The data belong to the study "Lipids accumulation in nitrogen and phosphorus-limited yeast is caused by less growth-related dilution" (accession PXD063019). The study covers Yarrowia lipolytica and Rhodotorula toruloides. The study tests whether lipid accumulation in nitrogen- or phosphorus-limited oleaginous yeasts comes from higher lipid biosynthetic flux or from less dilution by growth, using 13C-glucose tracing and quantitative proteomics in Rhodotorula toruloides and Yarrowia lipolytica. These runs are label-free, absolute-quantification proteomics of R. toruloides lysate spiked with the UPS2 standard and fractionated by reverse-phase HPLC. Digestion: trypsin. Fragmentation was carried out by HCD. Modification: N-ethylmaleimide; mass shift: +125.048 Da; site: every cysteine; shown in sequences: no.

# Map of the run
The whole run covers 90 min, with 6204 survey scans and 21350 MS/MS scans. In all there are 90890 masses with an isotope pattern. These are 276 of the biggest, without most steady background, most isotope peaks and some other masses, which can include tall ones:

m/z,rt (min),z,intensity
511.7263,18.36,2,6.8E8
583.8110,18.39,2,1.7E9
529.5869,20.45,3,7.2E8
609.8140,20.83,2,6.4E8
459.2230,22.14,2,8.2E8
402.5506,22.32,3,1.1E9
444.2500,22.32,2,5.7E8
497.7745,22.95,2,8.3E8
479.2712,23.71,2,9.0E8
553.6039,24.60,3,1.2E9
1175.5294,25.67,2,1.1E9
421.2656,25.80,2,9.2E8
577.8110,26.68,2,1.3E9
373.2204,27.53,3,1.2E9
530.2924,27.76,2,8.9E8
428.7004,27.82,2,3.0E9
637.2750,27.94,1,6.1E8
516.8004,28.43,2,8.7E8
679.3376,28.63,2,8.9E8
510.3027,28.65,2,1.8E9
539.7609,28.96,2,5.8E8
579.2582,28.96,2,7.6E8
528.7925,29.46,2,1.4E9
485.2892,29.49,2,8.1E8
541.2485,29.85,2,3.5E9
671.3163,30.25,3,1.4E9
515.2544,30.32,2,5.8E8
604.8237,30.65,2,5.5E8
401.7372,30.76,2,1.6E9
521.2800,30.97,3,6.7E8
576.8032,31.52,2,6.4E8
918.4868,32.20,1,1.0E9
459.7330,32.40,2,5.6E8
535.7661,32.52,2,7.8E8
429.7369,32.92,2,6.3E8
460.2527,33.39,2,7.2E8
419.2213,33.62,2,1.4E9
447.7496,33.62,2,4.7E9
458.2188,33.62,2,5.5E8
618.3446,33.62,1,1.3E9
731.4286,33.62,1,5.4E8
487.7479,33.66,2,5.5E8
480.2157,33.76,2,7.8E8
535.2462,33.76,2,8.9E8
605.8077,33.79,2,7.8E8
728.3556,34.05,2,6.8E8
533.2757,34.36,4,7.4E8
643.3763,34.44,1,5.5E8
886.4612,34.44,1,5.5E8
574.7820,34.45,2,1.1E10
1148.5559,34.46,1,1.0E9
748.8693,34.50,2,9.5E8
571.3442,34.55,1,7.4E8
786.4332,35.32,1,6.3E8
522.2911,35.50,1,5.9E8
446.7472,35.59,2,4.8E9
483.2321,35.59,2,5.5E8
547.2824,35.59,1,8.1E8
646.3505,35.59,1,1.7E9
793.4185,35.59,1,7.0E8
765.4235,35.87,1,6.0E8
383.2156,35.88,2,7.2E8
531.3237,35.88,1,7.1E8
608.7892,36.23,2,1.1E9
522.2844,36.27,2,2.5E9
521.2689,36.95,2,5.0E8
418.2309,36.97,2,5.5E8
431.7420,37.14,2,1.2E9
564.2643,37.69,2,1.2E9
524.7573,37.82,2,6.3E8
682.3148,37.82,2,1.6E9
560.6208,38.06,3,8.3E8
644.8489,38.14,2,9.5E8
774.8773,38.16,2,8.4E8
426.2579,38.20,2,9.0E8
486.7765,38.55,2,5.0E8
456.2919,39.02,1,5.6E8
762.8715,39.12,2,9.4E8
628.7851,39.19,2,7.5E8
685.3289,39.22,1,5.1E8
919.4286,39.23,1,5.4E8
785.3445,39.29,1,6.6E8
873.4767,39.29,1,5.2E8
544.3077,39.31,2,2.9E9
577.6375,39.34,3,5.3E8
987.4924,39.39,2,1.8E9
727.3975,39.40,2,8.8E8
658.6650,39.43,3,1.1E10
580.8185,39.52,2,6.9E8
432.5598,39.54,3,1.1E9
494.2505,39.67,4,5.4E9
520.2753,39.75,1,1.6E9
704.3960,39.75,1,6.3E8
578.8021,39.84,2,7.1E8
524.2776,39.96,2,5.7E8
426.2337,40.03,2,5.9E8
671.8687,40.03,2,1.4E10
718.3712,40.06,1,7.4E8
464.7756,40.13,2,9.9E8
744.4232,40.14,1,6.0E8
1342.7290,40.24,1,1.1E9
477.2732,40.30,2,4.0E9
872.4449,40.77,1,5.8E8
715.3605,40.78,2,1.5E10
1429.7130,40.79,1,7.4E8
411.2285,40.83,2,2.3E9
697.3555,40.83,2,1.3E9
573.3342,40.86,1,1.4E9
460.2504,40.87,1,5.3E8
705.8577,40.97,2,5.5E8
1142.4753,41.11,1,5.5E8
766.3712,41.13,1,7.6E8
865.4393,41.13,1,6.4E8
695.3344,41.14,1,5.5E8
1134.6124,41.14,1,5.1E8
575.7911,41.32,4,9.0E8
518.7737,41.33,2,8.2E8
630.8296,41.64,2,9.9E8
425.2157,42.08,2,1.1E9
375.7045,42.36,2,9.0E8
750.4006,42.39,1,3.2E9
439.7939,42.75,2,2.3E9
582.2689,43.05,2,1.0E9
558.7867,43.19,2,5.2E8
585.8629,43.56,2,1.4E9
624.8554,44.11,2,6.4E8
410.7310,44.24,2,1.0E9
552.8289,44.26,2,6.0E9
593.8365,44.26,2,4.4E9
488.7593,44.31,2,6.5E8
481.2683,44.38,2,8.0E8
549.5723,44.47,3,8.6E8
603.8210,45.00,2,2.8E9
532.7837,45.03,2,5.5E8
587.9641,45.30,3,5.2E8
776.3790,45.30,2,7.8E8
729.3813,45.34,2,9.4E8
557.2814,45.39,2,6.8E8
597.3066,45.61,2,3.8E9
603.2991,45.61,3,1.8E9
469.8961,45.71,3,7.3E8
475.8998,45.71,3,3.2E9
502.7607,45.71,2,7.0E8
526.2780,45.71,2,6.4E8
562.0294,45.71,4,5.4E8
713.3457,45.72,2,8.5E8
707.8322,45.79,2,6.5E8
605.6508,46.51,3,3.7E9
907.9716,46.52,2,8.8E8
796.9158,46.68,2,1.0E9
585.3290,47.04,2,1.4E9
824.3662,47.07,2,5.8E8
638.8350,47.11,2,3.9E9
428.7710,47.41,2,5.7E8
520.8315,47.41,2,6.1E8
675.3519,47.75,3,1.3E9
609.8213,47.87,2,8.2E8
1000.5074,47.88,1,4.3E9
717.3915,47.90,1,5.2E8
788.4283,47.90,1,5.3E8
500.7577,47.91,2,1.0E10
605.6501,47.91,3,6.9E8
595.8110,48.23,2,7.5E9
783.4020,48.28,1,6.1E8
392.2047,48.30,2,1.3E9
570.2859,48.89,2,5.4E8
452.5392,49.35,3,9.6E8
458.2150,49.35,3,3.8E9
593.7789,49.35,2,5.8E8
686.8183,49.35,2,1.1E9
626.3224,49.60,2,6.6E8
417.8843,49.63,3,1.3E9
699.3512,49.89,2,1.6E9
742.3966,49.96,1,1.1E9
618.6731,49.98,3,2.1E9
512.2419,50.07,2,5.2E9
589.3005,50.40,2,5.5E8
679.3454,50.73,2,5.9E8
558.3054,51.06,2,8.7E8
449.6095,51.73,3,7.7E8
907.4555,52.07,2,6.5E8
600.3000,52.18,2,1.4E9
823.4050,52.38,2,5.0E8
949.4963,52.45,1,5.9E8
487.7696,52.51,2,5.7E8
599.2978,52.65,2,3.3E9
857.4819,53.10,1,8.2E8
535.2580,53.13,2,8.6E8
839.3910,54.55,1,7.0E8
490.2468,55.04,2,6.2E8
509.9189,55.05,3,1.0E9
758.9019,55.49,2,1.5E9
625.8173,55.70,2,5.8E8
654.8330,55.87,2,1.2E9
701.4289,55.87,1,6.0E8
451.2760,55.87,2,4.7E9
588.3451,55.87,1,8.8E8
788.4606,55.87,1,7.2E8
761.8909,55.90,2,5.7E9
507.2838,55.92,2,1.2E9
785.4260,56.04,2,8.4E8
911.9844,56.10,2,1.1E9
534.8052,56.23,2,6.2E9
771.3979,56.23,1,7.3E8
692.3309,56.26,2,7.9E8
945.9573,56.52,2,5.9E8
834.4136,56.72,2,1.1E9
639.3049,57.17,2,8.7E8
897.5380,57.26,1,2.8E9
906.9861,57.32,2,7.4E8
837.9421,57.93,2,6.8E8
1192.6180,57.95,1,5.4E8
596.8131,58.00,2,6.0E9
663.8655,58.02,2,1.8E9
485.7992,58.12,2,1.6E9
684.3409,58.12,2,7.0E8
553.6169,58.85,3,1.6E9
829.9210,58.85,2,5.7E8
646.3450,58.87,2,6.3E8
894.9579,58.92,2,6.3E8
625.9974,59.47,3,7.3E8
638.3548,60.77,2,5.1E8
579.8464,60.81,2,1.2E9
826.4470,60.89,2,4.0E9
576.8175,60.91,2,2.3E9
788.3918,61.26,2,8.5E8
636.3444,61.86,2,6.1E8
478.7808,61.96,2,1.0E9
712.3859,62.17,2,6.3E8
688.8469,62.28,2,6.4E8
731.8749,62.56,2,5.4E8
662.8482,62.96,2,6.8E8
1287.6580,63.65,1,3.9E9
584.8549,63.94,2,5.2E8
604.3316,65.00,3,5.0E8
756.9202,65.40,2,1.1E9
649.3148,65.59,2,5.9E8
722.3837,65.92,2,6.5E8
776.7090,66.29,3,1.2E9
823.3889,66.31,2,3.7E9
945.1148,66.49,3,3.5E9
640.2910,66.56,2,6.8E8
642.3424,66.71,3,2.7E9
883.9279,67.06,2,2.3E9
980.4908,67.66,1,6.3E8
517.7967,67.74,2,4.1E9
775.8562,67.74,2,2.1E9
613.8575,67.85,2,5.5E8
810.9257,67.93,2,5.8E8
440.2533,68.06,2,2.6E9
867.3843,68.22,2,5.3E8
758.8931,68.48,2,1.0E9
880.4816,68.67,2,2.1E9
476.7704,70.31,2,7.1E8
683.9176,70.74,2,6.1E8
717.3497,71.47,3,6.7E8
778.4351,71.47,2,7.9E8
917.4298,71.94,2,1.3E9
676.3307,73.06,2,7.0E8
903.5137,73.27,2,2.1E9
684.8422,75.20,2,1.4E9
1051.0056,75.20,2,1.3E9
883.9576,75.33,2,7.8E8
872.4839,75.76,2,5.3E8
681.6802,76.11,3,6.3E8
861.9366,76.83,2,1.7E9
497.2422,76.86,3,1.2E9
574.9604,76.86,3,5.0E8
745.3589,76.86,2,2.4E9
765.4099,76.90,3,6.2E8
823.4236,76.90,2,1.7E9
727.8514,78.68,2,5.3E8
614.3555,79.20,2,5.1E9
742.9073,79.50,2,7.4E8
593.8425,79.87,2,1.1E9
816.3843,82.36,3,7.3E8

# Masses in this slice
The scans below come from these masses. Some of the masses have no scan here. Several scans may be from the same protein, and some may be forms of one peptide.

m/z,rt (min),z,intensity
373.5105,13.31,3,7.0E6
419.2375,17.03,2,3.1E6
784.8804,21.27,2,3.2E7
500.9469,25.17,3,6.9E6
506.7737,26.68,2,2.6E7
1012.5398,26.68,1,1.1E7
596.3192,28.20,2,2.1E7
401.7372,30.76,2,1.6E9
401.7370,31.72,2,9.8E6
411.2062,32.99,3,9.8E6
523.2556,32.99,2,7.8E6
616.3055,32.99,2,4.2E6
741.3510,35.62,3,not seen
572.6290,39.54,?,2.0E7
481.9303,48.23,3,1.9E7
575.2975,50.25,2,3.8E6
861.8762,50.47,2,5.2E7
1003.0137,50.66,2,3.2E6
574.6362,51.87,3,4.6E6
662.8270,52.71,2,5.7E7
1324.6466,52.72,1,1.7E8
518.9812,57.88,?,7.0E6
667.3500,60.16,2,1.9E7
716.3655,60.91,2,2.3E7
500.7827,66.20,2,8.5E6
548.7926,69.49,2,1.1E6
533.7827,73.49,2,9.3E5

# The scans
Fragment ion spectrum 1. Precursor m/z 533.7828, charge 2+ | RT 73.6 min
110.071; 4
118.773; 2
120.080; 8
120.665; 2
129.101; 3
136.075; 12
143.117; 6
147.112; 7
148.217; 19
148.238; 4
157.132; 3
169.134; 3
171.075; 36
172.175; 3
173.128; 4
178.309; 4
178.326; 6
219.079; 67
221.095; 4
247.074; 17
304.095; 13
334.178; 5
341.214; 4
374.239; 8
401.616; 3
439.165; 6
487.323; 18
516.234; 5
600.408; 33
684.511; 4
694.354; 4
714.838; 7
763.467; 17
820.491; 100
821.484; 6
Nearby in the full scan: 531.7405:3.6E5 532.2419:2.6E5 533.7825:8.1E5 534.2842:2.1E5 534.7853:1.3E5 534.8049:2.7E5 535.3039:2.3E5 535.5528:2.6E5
Fragment annotation: 147.112 y1, 374.239 y3, 487.323 y4, 600.408 y5, 763.467 y6, 820.491 y7, 247.074 b2, 304.095 b3, 129.101 y1-18, 219.079 a2, 341.214 internal LLN, 136.075 immonium Y
Possible identities: {"DMGYLLNLK": "near certain, 99%"}

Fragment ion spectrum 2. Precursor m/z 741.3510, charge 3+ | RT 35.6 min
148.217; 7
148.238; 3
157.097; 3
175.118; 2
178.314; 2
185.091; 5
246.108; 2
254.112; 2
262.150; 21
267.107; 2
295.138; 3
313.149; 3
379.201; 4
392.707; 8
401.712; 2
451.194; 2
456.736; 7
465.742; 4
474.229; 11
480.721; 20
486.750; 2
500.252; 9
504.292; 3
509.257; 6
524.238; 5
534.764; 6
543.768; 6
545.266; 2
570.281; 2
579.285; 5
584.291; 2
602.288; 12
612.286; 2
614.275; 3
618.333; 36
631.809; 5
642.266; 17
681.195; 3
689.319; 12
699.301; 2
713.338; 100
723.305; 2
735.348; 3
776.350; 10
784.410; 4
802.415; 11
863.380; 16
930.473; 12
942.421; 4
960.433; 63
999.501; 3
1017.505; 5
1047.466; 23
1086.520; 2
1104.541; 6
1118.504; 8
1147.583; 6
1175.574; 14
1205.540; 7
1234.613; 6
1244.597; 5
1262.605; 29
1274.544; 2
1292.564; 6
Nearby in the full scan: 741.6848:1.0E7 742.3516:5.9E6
Fragment annotation: 175.118 y1, 262.150 y2, 474.229 y4, 545.266 y5, 602.288 y6, 689.319 y7, 776.350 y8, 863.380 y9, 960.433 y10, 480.721 y10^2, 1047.466 y11, 524.238 y11^2, 1118.504 y12, 1205.540 y13, 1292.564 y14, 504.292 b4, 618.333 b5, 802.415 b7, 401.712 b7^2, 930.473 b8, 465.742 b8^2, 1017.505 b9, 509.257 b9^2, 1104.541 b10, 1175.574 b11, 1262.605 b12, 631.809 b12^2, 942.421 y10-18, 1274.544 y14-18, 784.410 b7-18, 392.707 b7-18^2, 456.736 b8-18^2, 999.501 b9-18, 500.252 b9-18^2, 1086.520 b10-18, 543.768 b10-18^2, 579.285 b11-18^2, 1244.597 b12-18, 1147.583 a11, 1234.613 a12, 735.348 parent-18^3, 157.097 internal PS-28, 185.091 internal PS, 246.108 internal SSA, 295.138 internal PSQ-18, 313.149 internal PSQ
Possible identities: {"RLSFNPSQSSASPSSSGAPDSR": "near certain, 99%"}

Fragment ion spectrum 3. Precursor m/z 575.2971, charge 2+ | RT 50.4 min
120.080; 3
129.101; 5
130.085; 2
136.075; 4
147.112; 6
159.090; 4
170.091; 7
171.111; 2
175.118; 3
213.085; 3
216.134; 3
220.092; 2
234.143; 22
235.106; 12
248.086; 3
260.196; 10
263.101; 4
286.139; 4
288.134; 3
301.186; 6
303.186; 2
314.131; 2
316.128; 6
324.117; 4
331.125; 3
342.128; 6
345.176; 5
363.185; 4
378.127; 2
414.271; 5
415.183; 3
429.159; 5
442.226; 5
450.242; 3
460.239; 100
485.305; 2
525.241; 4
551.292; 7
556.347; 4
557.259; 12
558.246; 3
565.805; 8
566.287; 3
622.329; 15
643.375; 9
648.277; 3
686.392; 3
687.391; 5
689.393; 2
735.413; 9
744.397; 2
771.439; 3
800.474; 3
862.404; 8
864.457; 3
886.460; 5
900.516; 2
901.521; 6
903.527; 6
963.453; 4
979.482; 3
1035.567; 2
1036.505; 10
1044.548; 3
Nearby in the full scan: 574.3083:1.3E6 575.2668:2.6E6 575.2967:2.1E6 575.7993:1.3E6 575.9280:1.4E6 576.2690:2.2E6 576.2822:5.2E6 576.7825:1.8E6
Fragment annotation: 175.118 y1, 450.242 y3, 551.292 y4, 622.329 y5, 735.413 y6, 864.457 y7, 979.482 y8, 1036.505 y9, 171.111 b2, 286.139 b3, 415.183 b4, 566.287 parent-18^2, 120.080 immonium F
Possible identities: {"LGDELATFQR": "near certain, 99%"}

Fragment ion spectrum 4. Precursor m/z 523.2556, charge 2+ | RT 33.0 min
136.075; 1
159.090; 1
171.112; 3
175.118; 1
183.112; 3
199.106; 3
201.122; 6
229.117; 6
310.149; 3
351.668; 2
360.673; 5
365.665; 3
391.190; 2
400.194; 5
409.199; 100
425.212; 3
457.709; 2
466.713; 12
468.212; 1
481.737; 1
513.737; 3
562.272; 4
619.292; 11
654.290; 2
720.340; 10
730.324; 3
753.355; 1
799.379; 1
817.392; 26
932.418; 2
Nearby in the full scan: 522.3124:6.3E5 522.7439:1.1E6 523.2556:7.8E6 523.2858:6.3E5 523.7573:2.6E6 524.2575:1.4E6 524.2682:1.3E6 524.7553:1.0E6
Fragment annotation: 175.118 y1, 425.212 y3, 562.272 y4, 619.292 y5, 310.149 y5^2, 720.340 y6, 360.673 y6^2, 817.392 y7, 409.199 y7^2, 932.418 y8, 466.713 y8^2, 229.117 b2, 351.668 y6-18^2, 799.379 y7-18, 400.194 y7-18^2, 457.709 y8-18^2, 201.122 a2, 171.112 internal PT-28, 199.106 internal PT, 136.075 immonium Y
Possible identities: {"LDPTGHYSR": "near certain, 99%"}

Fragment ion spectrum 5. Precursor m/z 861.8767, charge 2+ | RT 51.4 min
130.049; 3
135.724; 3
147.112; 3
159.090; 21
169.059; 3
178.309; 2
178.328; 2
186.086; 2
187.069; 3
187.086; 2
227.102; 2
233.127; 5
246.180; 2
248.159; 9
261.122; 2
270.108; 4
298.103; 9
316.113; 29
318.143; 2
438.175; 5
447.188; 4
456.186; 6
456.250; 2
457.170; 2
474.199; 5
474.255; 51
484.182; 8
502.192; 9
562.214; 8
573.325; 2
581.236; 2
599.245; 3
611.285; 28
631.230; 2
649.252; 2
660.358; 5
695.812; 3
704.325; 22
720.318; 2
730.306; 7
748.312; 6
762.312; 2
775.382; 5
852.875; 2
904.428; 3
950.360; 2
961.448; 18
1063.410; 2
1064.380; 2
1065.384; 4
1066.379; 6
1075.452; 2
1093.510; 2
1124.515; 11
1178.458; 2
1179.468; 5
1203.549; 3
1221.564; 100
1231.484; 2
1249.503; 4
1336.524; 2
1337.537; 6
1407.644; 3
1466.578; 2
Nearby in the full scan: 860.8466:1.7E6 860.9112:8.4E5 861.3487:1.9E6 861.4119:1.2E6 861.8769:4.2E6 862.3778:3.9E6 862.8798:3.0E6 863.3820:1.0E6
Fragment annotation: 147.112 y1, 248.159 y2, 474.255 y4, 573.325 y5, 660.358 y6, 775.382 y7, 904.428 y8, 961.448 y9, 1124.515 y10, 1221.564 y11, 611.285 y11^2, 1407.644 y12, 704.325 y12^2, 187.069 b2, 316.113 b3, 502.192 b4, 599.245 b5, 762.312 b6, 1063.410 b9, 1249.503 b11, 456.250 y4-18, 1203.549 y11-18, 695.812 y12-17^2, 169.059 b2-18, 298.103 b3-18, 484.182 b4-18, 581.236 b5-18, 1231.484 b11-18, 474.199 a4, 852.875 parent-18^2, 227.102 internal PE, 233.127 internal PY-28, 261.122 internal PY, 318.143 internal PYG, 447.188 internal PYGE, 562.214 internal PYGED, 159.090 immonium W
Possible identities: {"EGEWPYGEDSVPETK": "near certain, 99%"}

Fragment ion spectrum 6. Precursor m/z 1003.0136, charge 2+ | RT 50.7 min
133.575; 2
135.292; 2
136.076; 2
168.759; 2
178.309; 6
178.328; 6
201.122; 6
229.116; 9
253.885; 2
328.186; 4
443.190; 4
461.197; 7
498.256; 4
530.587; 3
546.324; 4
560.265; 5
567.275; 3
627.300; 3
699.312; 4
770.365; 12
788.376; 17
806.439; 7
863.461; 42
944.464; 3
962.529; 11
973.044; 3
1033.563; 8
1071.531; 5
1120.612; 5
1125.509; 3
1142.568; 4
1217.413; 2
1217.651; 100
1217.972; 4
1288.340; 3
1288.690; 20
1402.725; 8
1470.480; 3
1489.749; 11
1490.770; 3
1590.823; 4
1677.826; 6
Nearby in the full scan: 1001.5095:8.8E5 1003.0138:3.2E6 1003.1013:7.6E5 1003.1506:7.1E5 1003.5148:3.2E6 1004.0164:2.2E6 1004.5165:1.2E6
Fragment annotation: 546.324 y5, 806.439 y7, 863.461 y8, 962.529 y9, 1033.563 y10, 1120.612 y11, 1217.651 y12, 1288.690 y13, 1402.725 y14, 1489.749 y15, 1590.823 y16, 1677.826 y17, 229.116 b2, 328.186 b3, 788.376 b8, 1142.568 b12, 498.256 b5-18, 770.365 b8-18, 201.122 a2, 136.076 immonium Y
Possible identities: {"EVVSTSNAPSAVGPYSQAIK": "near certain, 99%"}

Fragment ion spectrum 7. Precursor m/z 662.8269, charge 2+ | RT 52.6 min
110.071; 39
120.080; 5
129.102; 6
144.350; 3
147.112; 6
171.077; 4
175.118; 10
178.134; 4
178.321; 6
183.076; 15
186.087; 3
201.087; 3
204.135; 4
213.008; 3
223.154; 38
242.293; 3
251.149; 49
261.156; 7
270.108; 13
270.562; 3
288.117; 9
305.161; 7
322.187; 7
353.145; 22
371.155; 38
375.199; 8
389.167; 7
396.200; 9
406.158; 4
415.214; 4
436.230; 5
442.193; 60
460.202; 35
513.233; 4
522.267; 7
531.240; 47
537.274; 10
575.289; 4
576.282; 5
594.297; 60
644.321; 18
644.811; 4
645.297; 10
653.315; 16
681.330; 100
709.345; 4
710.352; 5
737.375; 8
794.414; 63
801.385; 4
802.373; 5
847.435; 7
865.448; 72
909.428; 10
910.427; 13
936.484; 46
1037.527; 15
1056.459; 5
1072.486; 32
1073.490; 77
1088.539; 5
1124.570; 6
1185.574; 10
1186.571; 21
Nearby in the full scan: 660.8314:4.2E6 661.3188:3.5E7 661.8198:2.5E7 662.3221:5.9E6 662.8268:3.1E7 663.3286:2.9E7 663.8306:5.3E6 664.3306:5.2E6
Fragment annotation: 175.118 y1, 322.187 y2, 436.230 y3, 537.274 y4, 594.297 y5, 681.330 y6, 794.414 y7, 865.448 y8, 936.484 y9, 1037.527 y10, 1124.570 y11, 201.087 b2, 288.117 b3, 389.167 b4, 460.202 b5, 531.240 b6, 644.321 b7, 305.161 y2-17, 576.282 y5-18, 847.435 y8-18, 183.076 b2-18, 270.108 b3-18, 371.155 b4-18, 442.193 b5-18, 513.233 b6-18, 120.080 immonium F
Possible identities: {"(+42.01)-SASTAALSGTNFR": "near certain, 99%"}

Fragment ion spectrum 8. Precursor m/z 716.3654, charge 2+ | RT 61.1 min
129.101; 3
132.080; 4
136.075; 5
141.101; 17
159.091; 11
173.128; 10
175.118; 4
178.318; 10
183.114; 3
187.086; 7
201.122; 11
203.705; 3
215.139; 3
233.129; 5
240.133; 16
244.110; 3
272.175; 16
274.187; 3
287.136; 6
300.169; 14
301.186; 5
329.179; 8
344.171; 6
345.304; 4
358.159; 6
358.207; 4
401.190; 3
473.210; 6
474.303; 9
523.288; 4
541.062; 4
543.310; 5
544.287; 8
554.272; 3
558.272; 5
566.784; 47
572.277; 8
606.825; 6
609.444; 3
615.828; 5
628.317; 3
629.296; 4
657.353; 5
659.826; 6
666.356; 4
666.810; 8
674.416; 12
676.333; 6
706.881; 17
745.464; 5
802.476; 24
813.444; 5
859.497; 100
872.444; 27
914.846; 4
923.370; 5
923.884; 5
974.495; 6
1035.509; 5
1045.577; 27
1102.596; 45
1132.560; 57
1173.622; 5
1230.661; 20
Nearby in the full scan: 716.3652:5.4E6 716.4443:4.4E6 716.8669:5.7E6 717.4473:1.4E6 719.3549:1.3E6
Fragment annotation: 543.310 y5, 657.353 y6, 329.179 y6^2, 872.444 y8, 1035.509 y9, 1132.560 y10, 566.784 y10^2, 659.826 y11^2, 300.169 b2, 129.101 y1-18, 558.272 y10-17^2, 272.175 a2, 136.075 immonium Y, 159.091 immonium W
Possible identities: {"IWPYNTNPIADK": "very likely, 90%"}
Likely also present: VTGAGWGGATVSLVR [z=2] - 175.118 y1, 201.122 b2, 274.187 y2, 474.303 y4, 572.277 b6, 674.416 y6, 802.476 y8, 859.497 y9, 1045.577 y10, 1102.596 y11, 1230.661 y13

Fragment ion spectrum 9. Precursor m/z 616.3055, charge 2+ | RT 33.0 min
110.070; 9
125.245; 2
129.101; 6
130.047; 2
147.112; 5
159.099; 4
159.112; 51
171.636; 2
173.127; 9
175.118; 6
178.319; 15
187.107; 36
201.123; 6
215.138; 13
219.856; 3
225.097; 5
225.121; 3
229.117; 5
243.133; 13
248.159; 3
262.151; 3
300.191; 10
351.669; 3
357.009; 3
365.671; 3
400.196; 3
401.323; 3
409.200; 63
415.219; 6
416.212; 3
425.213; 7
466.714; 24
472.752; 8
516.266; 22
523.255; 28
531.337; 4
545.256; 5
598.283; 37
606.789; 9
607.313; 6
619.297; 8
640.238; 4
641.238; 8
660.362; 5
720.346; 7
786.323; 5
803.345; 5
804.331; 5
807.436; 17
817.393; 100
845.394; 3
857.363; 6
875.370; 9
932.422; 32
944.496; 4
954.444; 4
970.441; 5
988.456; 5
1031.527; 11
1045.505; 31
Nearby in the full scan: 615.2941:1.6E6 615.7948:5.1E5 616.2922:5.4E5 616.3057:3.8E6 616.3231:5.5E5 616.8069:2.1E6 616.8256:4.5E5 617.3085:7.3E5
Against scan 4, the neutral mass is about 186.10 Da heavier. The two peak together, so the shorter may have broken off the longer in the ion source. The peaks in common include that scan's y1, y3, y5, y6, y7, y7^2, y8 and y8^2. Moved by the same mass: scan 4's b2 to 415.219 (b4 here).
Fragment annotation: 175.118 y1, 262.151 y2, 425.213 y3, 619.297 y5, 720.346 y6, 817.393 y7, 409.200 y7^2, 932.422 y8, 466.714 y8^2, 1045.505 y9, 523.255 y9^2, 187.107 b2, 300.191 b3, 415.219 b4, 351.669 y6-18^2, 400.196 y7-18^2, 159.112 a2, 229.117 internal LD, 110.070 immonium H
Possible identities: {"SVLDPTGHYSR": "near certain, 99%"}
Likely also present: TVSHFETIAAR [z=2] - 201.123 b2, 660.362 y6, 807.436 y7, 944.496 y8, 1031.527 y9

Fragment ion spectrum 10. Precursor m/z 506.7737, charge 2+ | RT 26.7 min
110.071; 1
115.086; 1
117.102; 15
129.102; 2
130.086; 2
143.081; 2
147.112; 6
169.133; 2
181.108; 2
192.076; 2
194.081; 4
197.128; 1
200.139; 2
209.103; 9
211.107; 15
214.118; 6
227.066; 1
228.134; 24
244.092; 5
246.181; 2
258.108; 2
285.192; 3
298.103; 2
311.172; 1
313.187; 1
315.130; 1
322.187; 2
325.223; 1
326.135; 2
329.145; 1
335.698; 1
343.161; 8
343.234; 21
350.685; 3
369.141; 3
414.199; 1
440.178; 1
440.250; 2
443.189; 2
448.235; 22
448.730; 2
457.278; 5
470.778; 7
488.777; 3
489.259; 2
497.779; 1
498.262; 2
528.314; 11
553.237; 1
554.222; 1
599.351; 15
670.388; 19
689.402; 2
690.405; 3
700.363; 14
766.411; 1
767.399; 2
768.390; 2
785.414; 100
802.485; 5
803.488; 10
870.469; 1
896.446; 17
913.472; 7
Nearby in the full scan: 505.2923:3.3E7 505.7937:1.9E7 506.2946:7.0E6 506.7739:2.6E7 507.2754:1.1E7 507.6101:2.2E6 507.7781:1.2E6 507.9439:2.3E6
Fragment annotation: 147.112 y1, 700.363 y7, 350.685 y7^2, 870.469 y9, 143.081 b2, 214.118 b3, 313.187 b4, 129.102 y1-18, 130.086 y1-17, 115.086 a2, 285.192 a4, 498.262 parent-17^2
Possible identities: {"AAAVPEVNGGK": "very likely, 90%"}

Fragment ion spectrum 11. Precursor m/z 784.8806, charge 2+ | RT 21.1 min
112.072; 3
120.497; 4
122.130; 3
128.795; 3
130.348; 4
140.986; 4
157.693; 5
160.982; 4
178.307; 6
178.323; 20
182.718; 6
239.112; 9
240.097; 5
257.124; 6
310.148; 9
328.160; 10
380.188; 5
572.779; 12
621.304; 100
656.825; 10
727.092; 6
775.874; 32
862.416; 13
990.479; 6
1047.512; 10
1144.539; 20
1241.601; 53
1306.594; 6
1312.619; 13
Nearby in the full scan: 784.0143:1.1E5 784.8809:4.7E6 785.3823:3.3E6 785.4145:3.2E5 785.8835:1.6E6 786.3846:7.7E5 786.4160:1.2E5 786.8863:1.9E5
Fragment annotation: 862.416 y8, 990.479 y9, 1047.512 y10, 1144.539 y11, 572.779 y11^2, 1241.601 y12, 621.304 y12^2, 1312.619 y13, 656.825 y13^2, 257.124 b2, 328.160 b3, 239.112 b2-18, 240.097 b2-17, 310.148 b3-18, 775.874 parent-18^2
Possible identities: {"QQAPPGQGPQGYGQR": "very likely, 90%"}

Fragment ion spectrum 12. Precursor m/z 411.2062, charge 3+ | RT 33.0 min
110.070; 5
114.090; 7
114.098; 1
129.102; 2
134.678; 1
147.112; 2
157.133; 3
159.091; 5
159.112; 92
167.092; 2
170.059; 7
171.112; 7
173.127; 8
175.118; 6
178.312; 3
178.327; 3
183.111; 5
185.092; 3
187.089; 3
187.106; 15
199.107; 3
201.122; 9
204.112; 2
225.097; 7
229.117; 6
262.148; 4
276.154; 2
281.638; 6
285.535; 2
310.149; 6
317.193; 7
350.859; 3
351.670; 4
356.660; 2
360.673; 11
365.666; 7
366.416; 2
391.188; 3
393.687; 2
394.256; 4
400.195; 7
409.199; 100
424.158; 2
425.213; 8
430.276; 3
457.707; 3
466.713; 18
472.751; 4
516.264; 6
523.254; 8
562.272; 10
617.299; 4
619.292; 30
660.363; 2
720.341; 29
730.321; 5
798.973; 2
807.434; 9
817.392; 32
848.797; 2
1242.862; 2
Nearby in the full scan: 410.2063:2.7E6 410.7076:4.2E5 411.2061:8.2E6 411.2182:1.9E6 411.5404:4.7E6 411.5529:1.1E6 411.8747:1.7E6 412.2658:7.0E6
Same neutral mass as scan 9, in a different charge state and at about the same time. The peaks in common include that scan's y2, y3, y5, y6, y7, y7^2, y8^2 and y9^2.
Fragment annotation: 175.118 y1, 262.148 y2, 425.213 y3, 562.272 y4, 281.638 y4^2, 619.292 y5, 310.149 y5^2, 720.341 y6, 360.673 y6^2, 817.392 y7, 409.199 y7^2, 466.713 y8^2, 523.254 y9^2, 187.106 b2, 351.670 y6-18^2, 400.195 y7-18^2, 457.707 y8-18^2, 159.112 a2, 171.112 internal PT-28, 199.107 internal PT, 201.122 internal LD-28, 229.117 internal LD, 110.070 immonium H
Possible identities: {"SVLDPTGHYSR": "near certain, 99%"}

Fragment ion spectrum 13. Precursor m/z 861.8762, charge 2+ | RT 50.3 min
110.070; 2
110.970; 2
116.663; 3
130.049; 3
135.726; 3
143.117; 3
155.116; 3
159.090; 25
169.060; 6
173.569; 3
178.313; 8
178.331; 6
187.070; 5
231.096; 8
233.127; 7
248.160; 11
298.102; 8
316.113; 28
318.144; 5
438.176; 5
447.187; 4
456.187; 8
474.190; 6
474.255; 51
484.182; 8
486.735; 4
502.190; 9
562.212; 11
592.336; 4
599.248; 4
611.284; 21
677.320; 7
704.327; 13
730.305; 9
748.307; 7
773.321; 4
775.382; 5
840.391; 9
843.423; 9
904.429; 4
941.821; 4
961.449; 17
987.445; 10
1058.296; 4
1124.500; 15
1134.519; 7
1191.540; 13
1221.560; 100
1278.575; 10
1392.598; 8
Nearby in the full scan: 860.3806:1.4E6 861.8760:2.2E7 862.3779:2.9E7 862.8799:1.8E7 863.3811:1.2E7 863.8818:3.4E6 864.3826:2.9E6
The same precursor as scan 5. Recurring here: that scan's y4, y7, y8, y9, y10, y11, y11^2 and y12^2.
Fragment annotation: 248.160 y2, 474.255 y4, 775.382 y7, 904.429 y8, 961.449 y9, 1124.500 y10, 1221.560 y11, 611.284 y11^2, 704.327 y12^2, 187.070 b2, 316.113 b3, 502.190 b4, 599.248 b5, 169.060 b2-18, 298.102 b3-18, 484.182 b4-18, 231.096 internal ET, 318.144 internal PYG, 447.187 internal PYGE, 562.212 internal PYGED, 159.090 immonium W
Possible identities: {"EGEWPYGEDSVPETK": "near certain, 99%"}

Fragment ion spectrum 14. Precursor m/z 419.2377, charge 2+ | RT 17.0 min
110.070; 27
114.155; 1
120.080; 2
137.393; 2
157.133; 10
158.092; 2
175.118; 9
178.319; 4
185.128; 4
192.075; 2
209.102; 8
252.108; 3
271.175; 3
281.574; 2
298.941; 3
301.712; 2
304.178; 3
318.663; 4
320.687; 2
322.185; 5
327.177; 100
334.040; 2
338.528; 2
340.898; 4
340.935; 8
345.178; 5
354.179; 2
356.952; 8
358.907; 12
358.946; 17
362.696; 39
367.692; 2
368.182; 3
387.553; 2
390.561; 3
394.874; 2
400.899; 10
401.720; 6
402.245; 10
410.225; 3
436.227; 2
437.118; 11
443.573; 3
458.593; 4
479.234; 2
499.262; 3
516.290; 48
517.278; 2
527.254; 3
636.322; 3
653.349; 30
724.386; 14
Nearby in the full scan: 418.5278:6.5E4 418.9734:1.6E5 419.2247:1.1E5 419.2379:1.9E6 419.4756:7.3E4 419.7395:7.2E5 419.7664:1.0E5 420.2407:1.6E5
Fragment annotation: none
Possible identities: unknown

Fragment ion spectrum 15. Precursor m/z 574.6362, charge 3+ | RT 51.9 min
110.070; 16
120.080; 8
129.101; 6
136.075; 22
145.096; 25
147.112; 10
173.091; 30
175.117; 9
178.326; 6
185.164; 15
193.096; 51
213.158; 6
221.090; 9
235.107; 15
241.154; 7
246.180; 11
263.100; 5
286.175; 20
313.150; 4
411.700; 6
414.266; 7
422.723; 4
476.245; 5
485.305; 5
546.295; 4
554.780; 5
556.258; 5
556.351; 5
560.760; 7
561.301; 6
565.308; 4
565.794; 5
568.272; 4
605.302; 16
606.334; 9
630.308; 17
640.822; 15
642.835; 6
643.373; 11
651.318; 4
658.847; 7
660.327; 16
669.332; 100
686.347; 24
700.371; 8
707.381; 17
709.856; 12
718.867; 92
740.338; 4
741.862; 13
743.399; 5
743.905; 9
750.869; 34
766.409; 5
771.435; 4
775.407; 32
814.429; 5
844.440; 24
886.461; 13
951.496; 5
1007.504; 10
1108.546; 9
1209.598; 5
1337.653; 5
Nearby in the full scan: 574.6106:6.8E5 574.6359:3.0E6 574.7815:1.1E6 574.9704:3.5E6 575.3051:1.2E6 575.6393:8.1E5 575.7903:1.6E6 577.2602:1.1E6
Fragment annotation: 175.117 y1, 606.334 y5, 707.381 y6, 844.440 y7, 422.723 y7^2, 1007.504 y8, 1108.546 y9, 554.780 y9^2, 1209.598 y10, 605.302 y10^2, 640.822 y11^2, 1337.653 y12, 669.332 y12^2, 718.867 y13^2, 775.407 y14^2, 173.091 b2, 286.175 b3, 660.327 y12-18^2, 709.856 y13-18^2, 766.409 y14-18^2, 145.096 a2, 185.164 internal IV-28, 213.158 internal IV, 110.070 immonium H, 120.080 immonium F, 136.075 immonium Y
Possible identities: {"TAIVGATTYHTFNGLR": "near certain, 99%"}

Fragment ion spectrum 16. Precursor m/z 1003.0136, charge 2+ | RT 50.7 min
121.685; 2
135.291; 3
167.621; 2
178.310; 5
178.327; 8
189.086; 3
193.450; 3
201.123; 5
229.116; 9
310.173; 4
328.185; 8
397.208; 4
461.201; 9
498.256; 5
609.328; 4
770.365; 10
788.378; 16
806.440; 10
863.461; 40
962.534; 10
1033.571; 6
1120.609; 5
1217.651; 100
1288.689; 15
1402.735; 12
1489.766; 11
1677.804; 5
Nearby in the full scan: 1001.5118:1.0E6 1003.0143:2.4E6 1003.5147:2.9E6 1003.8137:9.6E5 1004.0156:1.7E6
Same precursor as scan 6 and at about the same time. The peaks in common include scan 6's y8, y9, y10, y11, y12, y13, y14 and y15.
Fragment annotation: 806.440 y7, 863.461 y8, 962.534 y9, 1033.571 y10, 1120.609 y11, 1217.651 y12, 609.328 y12^2, 1288.689 y13, 1402.735 y14, 1489.766 y15, 229.116 b2, 328.185 b3, 788.378 b8, 310.173 b3-18, 397.208 b4-18, 498.256 b5-18, 770.365 b8-18, 201.123 a2, 189.086 internal ST
Possible identities: {"EVVSTSNAPSAVGPYSQAIK": "near certain, 99%"}

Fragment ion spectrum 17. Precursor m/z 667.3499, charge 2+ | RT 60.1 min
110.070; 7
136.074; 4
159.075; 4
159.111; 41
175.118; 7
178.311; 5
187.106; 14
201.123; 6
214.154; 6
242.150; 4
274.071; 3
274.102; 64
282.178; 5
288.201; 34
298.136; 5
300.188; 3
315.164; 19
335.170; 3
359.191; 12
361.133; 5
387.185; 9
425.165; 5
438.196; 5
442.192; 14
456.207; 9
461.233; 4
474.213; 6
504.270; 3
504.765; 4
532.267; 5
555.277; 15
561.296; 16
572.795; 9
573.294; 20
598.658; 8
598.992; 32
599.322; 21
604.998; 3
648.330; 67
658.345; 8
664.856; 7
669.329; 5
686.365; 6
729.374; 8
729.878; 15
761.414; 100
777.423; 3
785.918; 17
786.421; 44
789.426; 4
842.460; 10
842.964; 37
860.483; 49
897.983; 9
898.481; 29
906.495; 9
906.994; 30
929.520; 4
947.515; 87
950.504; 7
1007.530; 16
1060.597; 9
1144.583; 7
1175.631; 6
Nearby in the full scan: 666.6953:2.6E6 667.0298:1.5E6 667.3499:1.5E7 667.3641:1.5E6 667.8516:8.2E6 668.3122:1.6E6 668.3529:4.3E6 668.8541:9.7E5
Fragment annotation: 175.118 y1, 288.201 y2, 561.296 y5, 648.330 y6, 761.414 y7, 860.483 y8, 947.515 y9, 1060.597 y10, 1175.631 y11, 159.075 b2, 274.102 b3, 387.185 b4, 474.213 b5, 573.294 b6, 686.365 b7, 842.460 y8-18, 929.520 y9-18, 456.207 b5-18, 555.277 b6-18, 359.191 a4, 658.345 parent-18^2, 201.123 internal LS, 282.178 internal LSV-18, 300.188 internal LSV, 361.133 internal SSAD
Possible identities: {"TGDLSVLSSADIR": "near certain, 99%"}
Likely also present: SVQILEALHGPALHAGAGEK [z=3] - 187.106 b2, 315.164 b3, 461.233 y5, 532.267 y6, 669.329 y7, 950.504 y10, 1144.583 y12

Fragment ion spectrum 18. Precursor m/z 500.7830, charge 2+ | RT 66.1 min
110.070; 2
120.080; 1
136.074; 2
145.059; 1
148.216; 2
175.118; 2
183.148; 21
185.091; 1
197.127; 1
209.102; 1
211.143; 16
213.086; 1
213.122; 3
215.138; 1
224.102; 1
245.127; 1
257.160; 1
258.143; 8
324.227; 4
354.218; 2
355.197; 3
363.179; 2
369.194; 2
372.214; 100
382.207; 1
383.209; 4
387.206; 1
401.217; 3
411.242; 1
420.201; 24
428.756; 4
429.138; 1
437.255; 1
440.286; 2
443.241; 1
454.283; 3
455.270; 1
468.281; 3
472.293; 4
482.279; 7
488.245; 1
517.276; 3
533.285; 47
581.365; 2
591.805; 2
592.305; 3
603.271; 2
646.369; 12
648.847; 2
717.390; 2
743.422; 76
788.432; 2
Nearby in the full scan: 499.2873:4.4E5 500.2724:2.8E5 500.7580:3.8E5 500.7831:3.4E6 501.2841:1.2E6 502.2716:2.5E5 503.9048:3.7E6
Fragment annotation: 175.118 y1, 363.179 y3, 420.201 y4, 533.285 y5, 646.369 y6, 743.422 y7, 372.214 y7^2, 428.756 y8^2, 145.059 b2, 258.143 b3, 355.197 b4, 468.281 b5, 581.365 b6, 440.286 a5, 183.148 internal LP-28, 211.143 internal LP, 324.227 internal LPI
Possible identities: {"SGLPIIGMGR": "near certain, 99%"}

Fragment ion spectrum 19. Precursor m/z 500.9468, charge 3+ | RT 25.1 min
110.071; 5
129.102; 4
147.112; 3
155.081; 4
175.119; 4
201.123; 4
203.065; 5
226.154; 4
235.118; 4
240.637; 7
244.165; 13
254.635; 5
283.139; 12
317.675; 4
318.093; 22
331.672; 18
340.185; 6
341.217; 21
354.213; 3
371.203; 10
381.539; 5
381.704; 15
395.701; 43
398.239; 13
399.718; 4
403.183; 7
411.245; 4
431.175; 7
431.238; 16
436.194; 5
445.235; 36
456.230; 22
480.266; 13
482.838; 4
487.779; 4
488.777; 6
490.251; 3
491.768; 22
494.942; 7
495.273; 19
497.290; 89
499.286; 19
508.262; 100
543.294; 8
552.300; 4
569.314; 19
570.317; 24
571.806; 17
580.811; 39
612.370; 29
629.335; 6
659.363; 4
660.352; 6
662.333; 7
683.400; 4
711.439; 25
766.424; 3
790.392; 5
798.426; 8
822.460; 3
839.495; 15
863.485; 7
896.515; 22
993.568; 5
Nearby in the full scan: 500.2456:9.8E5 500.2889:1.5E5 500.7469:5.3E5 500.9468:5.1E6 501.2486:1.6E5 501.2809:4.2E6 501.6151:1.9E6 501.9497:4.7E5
Fragment annotation: 147.112 y1, 244.165 y2, 341.217 y3, 398.239 y4, 499.286 y5, 612.370 y6, 711.439 y7, 839.495 y8, 896.515 y9, 993.568 y10, 497.290 y10^2, 371.203 b3, 508.262 b4, 254.635 b4^2, 662.333 b6, 331.672 b6^2, 790.392 b7, 395.701 b7^2, 445.235 b8^2, 552.300 b10^2, 580.811 b11^2, 629.335 b12^2, 129.102 y1-18, 226.154 y2-18, 411.245 y8-18^2, 488.777 y10-17^2, 490.251 b4-18, 543.294 b10-18^2, 571.806 b11-18^2, 480.266 a4, 494.942 parent-18^3, 495.273 parent-17^3, 155.081 internal PG, 235.118 internal HP, 283.139 internal PGQ, 110.071 immonium H
Possible identities: {"VRDHPGQVLTGPPK": "near certain, 99%"}

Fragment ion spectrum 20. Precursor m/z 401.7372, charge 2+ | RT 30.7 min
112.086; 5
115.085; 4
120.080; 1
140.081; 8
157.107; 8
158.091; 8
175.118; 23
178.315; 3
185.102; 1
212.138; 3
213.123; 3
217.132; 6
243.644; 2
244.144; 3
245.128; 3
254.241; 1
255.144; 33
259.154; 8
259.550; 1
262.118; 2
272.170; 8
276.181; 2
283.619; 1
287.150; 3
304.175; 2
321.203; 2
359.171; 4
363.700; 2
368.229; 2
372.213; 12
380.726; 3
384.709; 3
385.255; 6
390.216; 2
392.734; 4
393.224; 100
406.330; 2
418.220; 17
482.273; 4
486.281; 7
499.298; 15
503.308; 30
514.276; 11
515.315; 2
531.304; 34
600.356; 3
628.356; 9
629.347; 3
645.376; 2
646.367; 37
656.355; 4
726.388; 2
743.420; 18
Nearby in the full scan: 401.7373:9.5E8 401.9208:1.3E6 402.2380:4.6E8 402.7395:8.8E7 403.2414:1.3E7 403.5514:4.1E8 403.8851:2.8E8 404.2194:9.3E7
Fragment annotation: 175.118 y1, 272.170 y2, 499.298 y5, 646.367 y6, 304.175 b2, 531.304 b5, 628.356 b6, 157.107 y1-18, 158.091 y1-17, 255.144 y2-17, 482.273 y5-17, 629.347 y6-17, 287.150 b2-17, 514.276 b5-17, 276.181 a2, 503.308 a5, 392.734 parent-18^2, 393.224 parent-17^2, 112.086 immonium R-17, 120.080 immonium F
Possible identities: {"RFVGAPR": "very likely, 90%"}

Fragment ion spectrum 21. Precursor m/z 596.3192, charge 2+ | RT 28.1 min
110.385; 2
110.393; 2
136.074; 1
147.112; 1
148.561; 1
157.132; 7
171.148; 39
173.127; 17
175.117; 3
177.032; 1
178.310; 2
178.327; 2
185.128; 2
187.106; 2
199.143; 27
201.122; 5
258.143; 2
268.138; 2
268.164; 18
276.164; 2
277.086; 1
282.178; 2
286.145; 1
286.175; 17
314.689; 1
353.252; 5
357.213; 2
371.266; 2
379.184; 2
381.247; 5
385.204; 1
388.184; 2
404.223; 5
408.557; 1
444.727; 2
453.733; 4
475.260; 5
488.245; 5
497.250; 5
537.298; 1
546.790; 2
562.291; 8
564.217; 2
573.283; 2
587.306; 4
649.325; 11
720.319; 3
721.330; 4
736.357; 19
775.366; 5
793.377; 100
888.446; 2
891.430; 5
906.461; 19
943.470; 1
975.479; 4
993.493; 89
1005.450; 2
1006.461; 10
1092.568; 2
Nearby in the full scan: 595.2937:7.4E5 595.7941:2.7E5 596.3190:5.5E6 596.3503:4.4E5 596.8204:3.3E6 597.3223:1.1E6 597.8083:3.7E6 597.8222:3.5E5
Fragment annotation: 175.117 y1, 276.164 y2, 404.223 y4, 475.260 y5, 562.291 y6, 649.325 y7, 736.357 y8, 793.377 y9, 906.461 y10, 453.733 y10^2, 993.493 y11, 497.250 y11^2, 1092.568 y12, 199.143 b2, 286.175 b3, 775.366 y9-18, 388.184 y9-18^2, 888.446 y10-18, 444.727 y10-18^2, 975.479 y11-18, 488.245 y11-18^2, 268.164 b3-18, 381.247 b4-18, 171.148 a2, 587.306 parent-18^2, 173.127 internal SI-28, 187.106 internal VS, 201.122 internal SI, 258.143 internal SIG, 357.213 internal VSIG
Possible identities: {"VVSIGSSSAGATR": "near certain, 99%"}

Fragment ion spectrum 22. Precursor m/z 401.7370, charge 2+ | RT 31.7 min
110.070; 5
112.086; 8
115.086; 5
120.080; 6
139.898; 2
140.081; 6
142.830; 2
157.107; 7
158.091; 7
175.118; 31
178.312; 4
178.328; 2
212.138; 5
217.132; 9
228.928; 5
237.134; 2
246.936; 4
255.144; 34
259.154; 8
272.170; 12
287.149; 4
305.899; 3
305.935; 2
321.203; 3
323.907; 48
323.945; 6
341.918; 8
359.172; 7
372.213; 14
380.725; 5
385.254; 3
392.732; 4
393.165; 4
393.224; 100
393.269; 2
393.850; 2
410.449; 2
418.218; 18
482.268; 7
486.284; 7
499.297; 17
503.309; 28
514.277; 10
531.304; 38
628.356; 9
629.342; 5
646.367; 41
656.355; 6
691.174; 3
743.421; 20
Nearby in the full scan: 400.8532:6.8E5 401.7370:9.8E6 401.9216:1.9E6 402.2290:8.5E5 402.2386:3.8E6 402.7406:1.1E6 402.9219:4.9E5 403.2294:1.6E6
The same precursor as scan 20. Shared peaks include that scan's b5, b6, y1, y2, y5 and y6.
Fragment annotation: 175.118 y1, 272.170 y2, 499.297 y5, 646.367 y6, 531.304 b5, 628.356 b6, 157.107 y1-18, 158.091 y1-17, 255.144 y2-17, 482.268 y5-17, 629.342 y6-17, 287.149 b2-17, 514.277 b5-17, 503.309 a5, 392.732 parent-18^2, 393.224 parent-17^2, 112.086 immonium R-17, 120.080 immonium F
Possible identities: {"RFVGAPR": "very likely, 95%"}

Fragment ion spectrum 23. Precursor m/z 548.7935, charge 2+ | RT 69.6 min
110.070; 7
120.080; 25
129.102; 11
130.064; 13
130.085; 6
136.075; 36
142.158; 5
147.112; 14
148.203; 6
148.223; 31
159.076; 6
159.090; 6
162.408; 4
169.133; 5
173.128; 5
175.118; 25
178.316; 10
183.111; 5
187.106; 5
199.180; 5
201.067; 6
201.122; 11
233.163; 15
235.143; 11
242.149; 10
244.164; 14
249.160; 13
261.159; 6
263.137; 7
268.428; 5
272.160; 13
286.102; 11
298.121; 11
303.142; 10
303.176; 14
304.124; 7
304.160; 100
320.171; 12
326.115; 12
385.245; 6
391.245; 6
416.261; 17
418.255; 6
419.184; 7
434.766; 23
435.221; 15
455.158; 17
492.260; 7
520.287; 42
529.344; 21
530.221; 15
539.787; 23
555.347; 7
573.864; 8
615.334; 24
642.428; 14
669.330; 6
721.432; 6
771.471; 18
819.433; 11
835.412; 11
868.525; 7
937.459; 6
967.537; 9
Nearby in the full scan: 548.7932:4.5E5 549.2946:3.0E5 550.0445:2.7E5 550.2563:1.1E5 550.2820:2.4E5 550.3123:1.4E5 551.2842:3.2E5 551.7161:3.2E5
Fragment annotation: 175.118 y1, 303.176 y3, 416.261 y4, 529.344 y5, 642.428 y6, 771.471 y7, 868.525 y8, 434.766 y8^2, 326.115 b2, 455.158 b3, 201.067 a1, 298.121 a2, 539.787 parent-18^2, 242.149 internal LGA
Possible identities: {"CPELLLGAR": "near certain, 99%"}

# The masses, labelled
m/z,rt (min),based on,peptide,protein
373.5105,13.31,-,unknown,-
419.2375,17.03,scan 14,unknown,-
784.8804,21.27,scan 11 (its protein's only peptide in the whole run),QQAPPGQGPQGYGQR,BY PROTMAP: gi|472587189|gb|EMS24688.1| plasma membrane SNARE protein [Rhodosporidium toruloides NP11] gi|647394624|emb|CDR35856.1| RHTO0S01e08702g1_1 [Rhodosporidium toruloides] (A0A0K3C999) (rests on one peptide)
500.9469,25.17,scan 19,VRDHPGQVLTGPPK,20S-pre-rRNA D-site endonuclease NOB1 (A0A511KR38)
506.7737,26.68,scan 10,AAAVPEVNGGK,Nitrilase (A0A0K3CDF5)
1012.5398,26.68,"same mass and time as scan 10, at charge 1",AAAVPEVNGGK,Nitrilase (A0A0K3CDF5)
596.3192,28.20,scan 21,VVSIGSSSAGATR,Uncharacterized protein (A0A0K3CL02)
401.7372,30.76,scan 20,RFVGAPR,Proteophosphoglycan ppg4 (A0A0K3CB88)
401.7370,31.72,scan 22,RFVGAPR,Proteophosphoglycan ppg4 (A0A0K3CB88)
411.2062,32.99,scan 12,SVLDPTGHYSR,Nitrilase (A0A0K3CDF5)
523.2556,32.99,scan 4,LDPTGHYSR,Nitrilase (A0A0K3CDF5)
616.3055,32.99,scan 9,SVLDPTGHYSR,Nitrilase (A0A0K3CDF5)
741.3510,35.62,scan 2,RLSFNPSQSSASPSSSGAPDSR,Uncharacterized protein (A0A0K3CL02)
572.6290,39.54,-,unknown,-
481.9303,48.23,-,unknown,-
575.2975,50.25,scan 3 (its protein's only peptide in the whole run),LGDELATFQR,GAR domain-containing protein (A0A2T0ADT0) (rests on one peptide)
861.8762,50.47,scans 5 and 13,EGEWPYGEDSVPETK,Actin-related protein 2/3 complex subunit 5 (A0A061BKF0)
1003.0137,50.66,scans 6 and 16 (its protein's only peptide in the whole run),EVVSTSNAPSAVGPYSQAIK,RHTO0S09e04808g1_1 (A0A061B9C0) (rests on one peptide)
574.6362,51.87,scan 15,TAIVGATTYHTFNGLR,Succinate dehydrogenase cytochrome b560 subunit (A0A0K3CP23)
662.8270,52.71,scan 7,(+42.01)-SASTAALSGTNFR,Actin-related protein 2/3 complex subunit 5 (A0A061BKF0)
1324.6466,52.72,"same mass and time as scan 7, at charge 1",(+42.01)-SASTAALSGTNFR,Actin-related protein 2/3 complex subunit 5 (A0A061BKF0)
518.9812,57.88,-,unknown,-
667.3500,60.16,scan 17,TGDLSVLSSADIR,20S-pre-rRNA D-site endonuclease NOB1 (A0A511KR38)
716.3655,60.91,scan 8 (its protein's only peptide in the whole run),IWPYNTNPIADK,BY PROTMAP: gi|342321440|gb|EGU13374.1| ADP-ribose pyrophosphatase [Rhodotorula glutinis ATCC 204091] (A0A0K3C7C1) (rests on one peptide)
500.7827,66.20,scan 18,SGLPIIGMGR,20S-pre-rRNA D-site endonuclease NOB1 (A0A511KR38)
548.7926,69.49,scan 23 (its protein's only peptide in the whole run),CPELLLGAR,[RNA-polymerase]-subunit kinase (A0A061ARY4) (rests on one peptide)
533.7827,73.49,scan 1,DMGYLLNLK,Succinate dehydrogenase cytochrome b560 subunit (A0A0K3CP23)

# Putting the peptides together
- Scans 1 and 15: 2 peptides of Succinate dehydrogenase cytochrome b560 subunit (FGENESH: predicted gene_17.78, A0A0K3CP23). These scans cover residues 121-136 and 141-149 of its 172 residues.
- Scans 2 and 21: 2 peptides of Uncharacterized protein (FGENESH: predicted gene_13.10, A0A0K3CL02). These scans cover residues 271-292 and 602-614 of its 633 residues.
- Scans 4, 9, 10 and 12: 3 peptides of Nitrilase (FGENESH: predicted gene_5.23, A0A0K3CDF5). These scans cover residues 285-295 and 351-361 of its 379 residues.
- Scans 5, 7 and 13: 2 peptides of Actin-related protein 2/3 complex subunit 5 (RHTO0S_17e03092g, A0A061BKF0). These scans cover residues 2-14 and 72-86 of its 168 residues.
- Scans 17, 18 and 19: 3 peptides of 20S-pre-rRNA D-site endonuclease NOB1 (Rt10032_c18g6001, A0A511KR38). These scans cover residues 108-120, 138-151 and 507-516 of its 526 residues.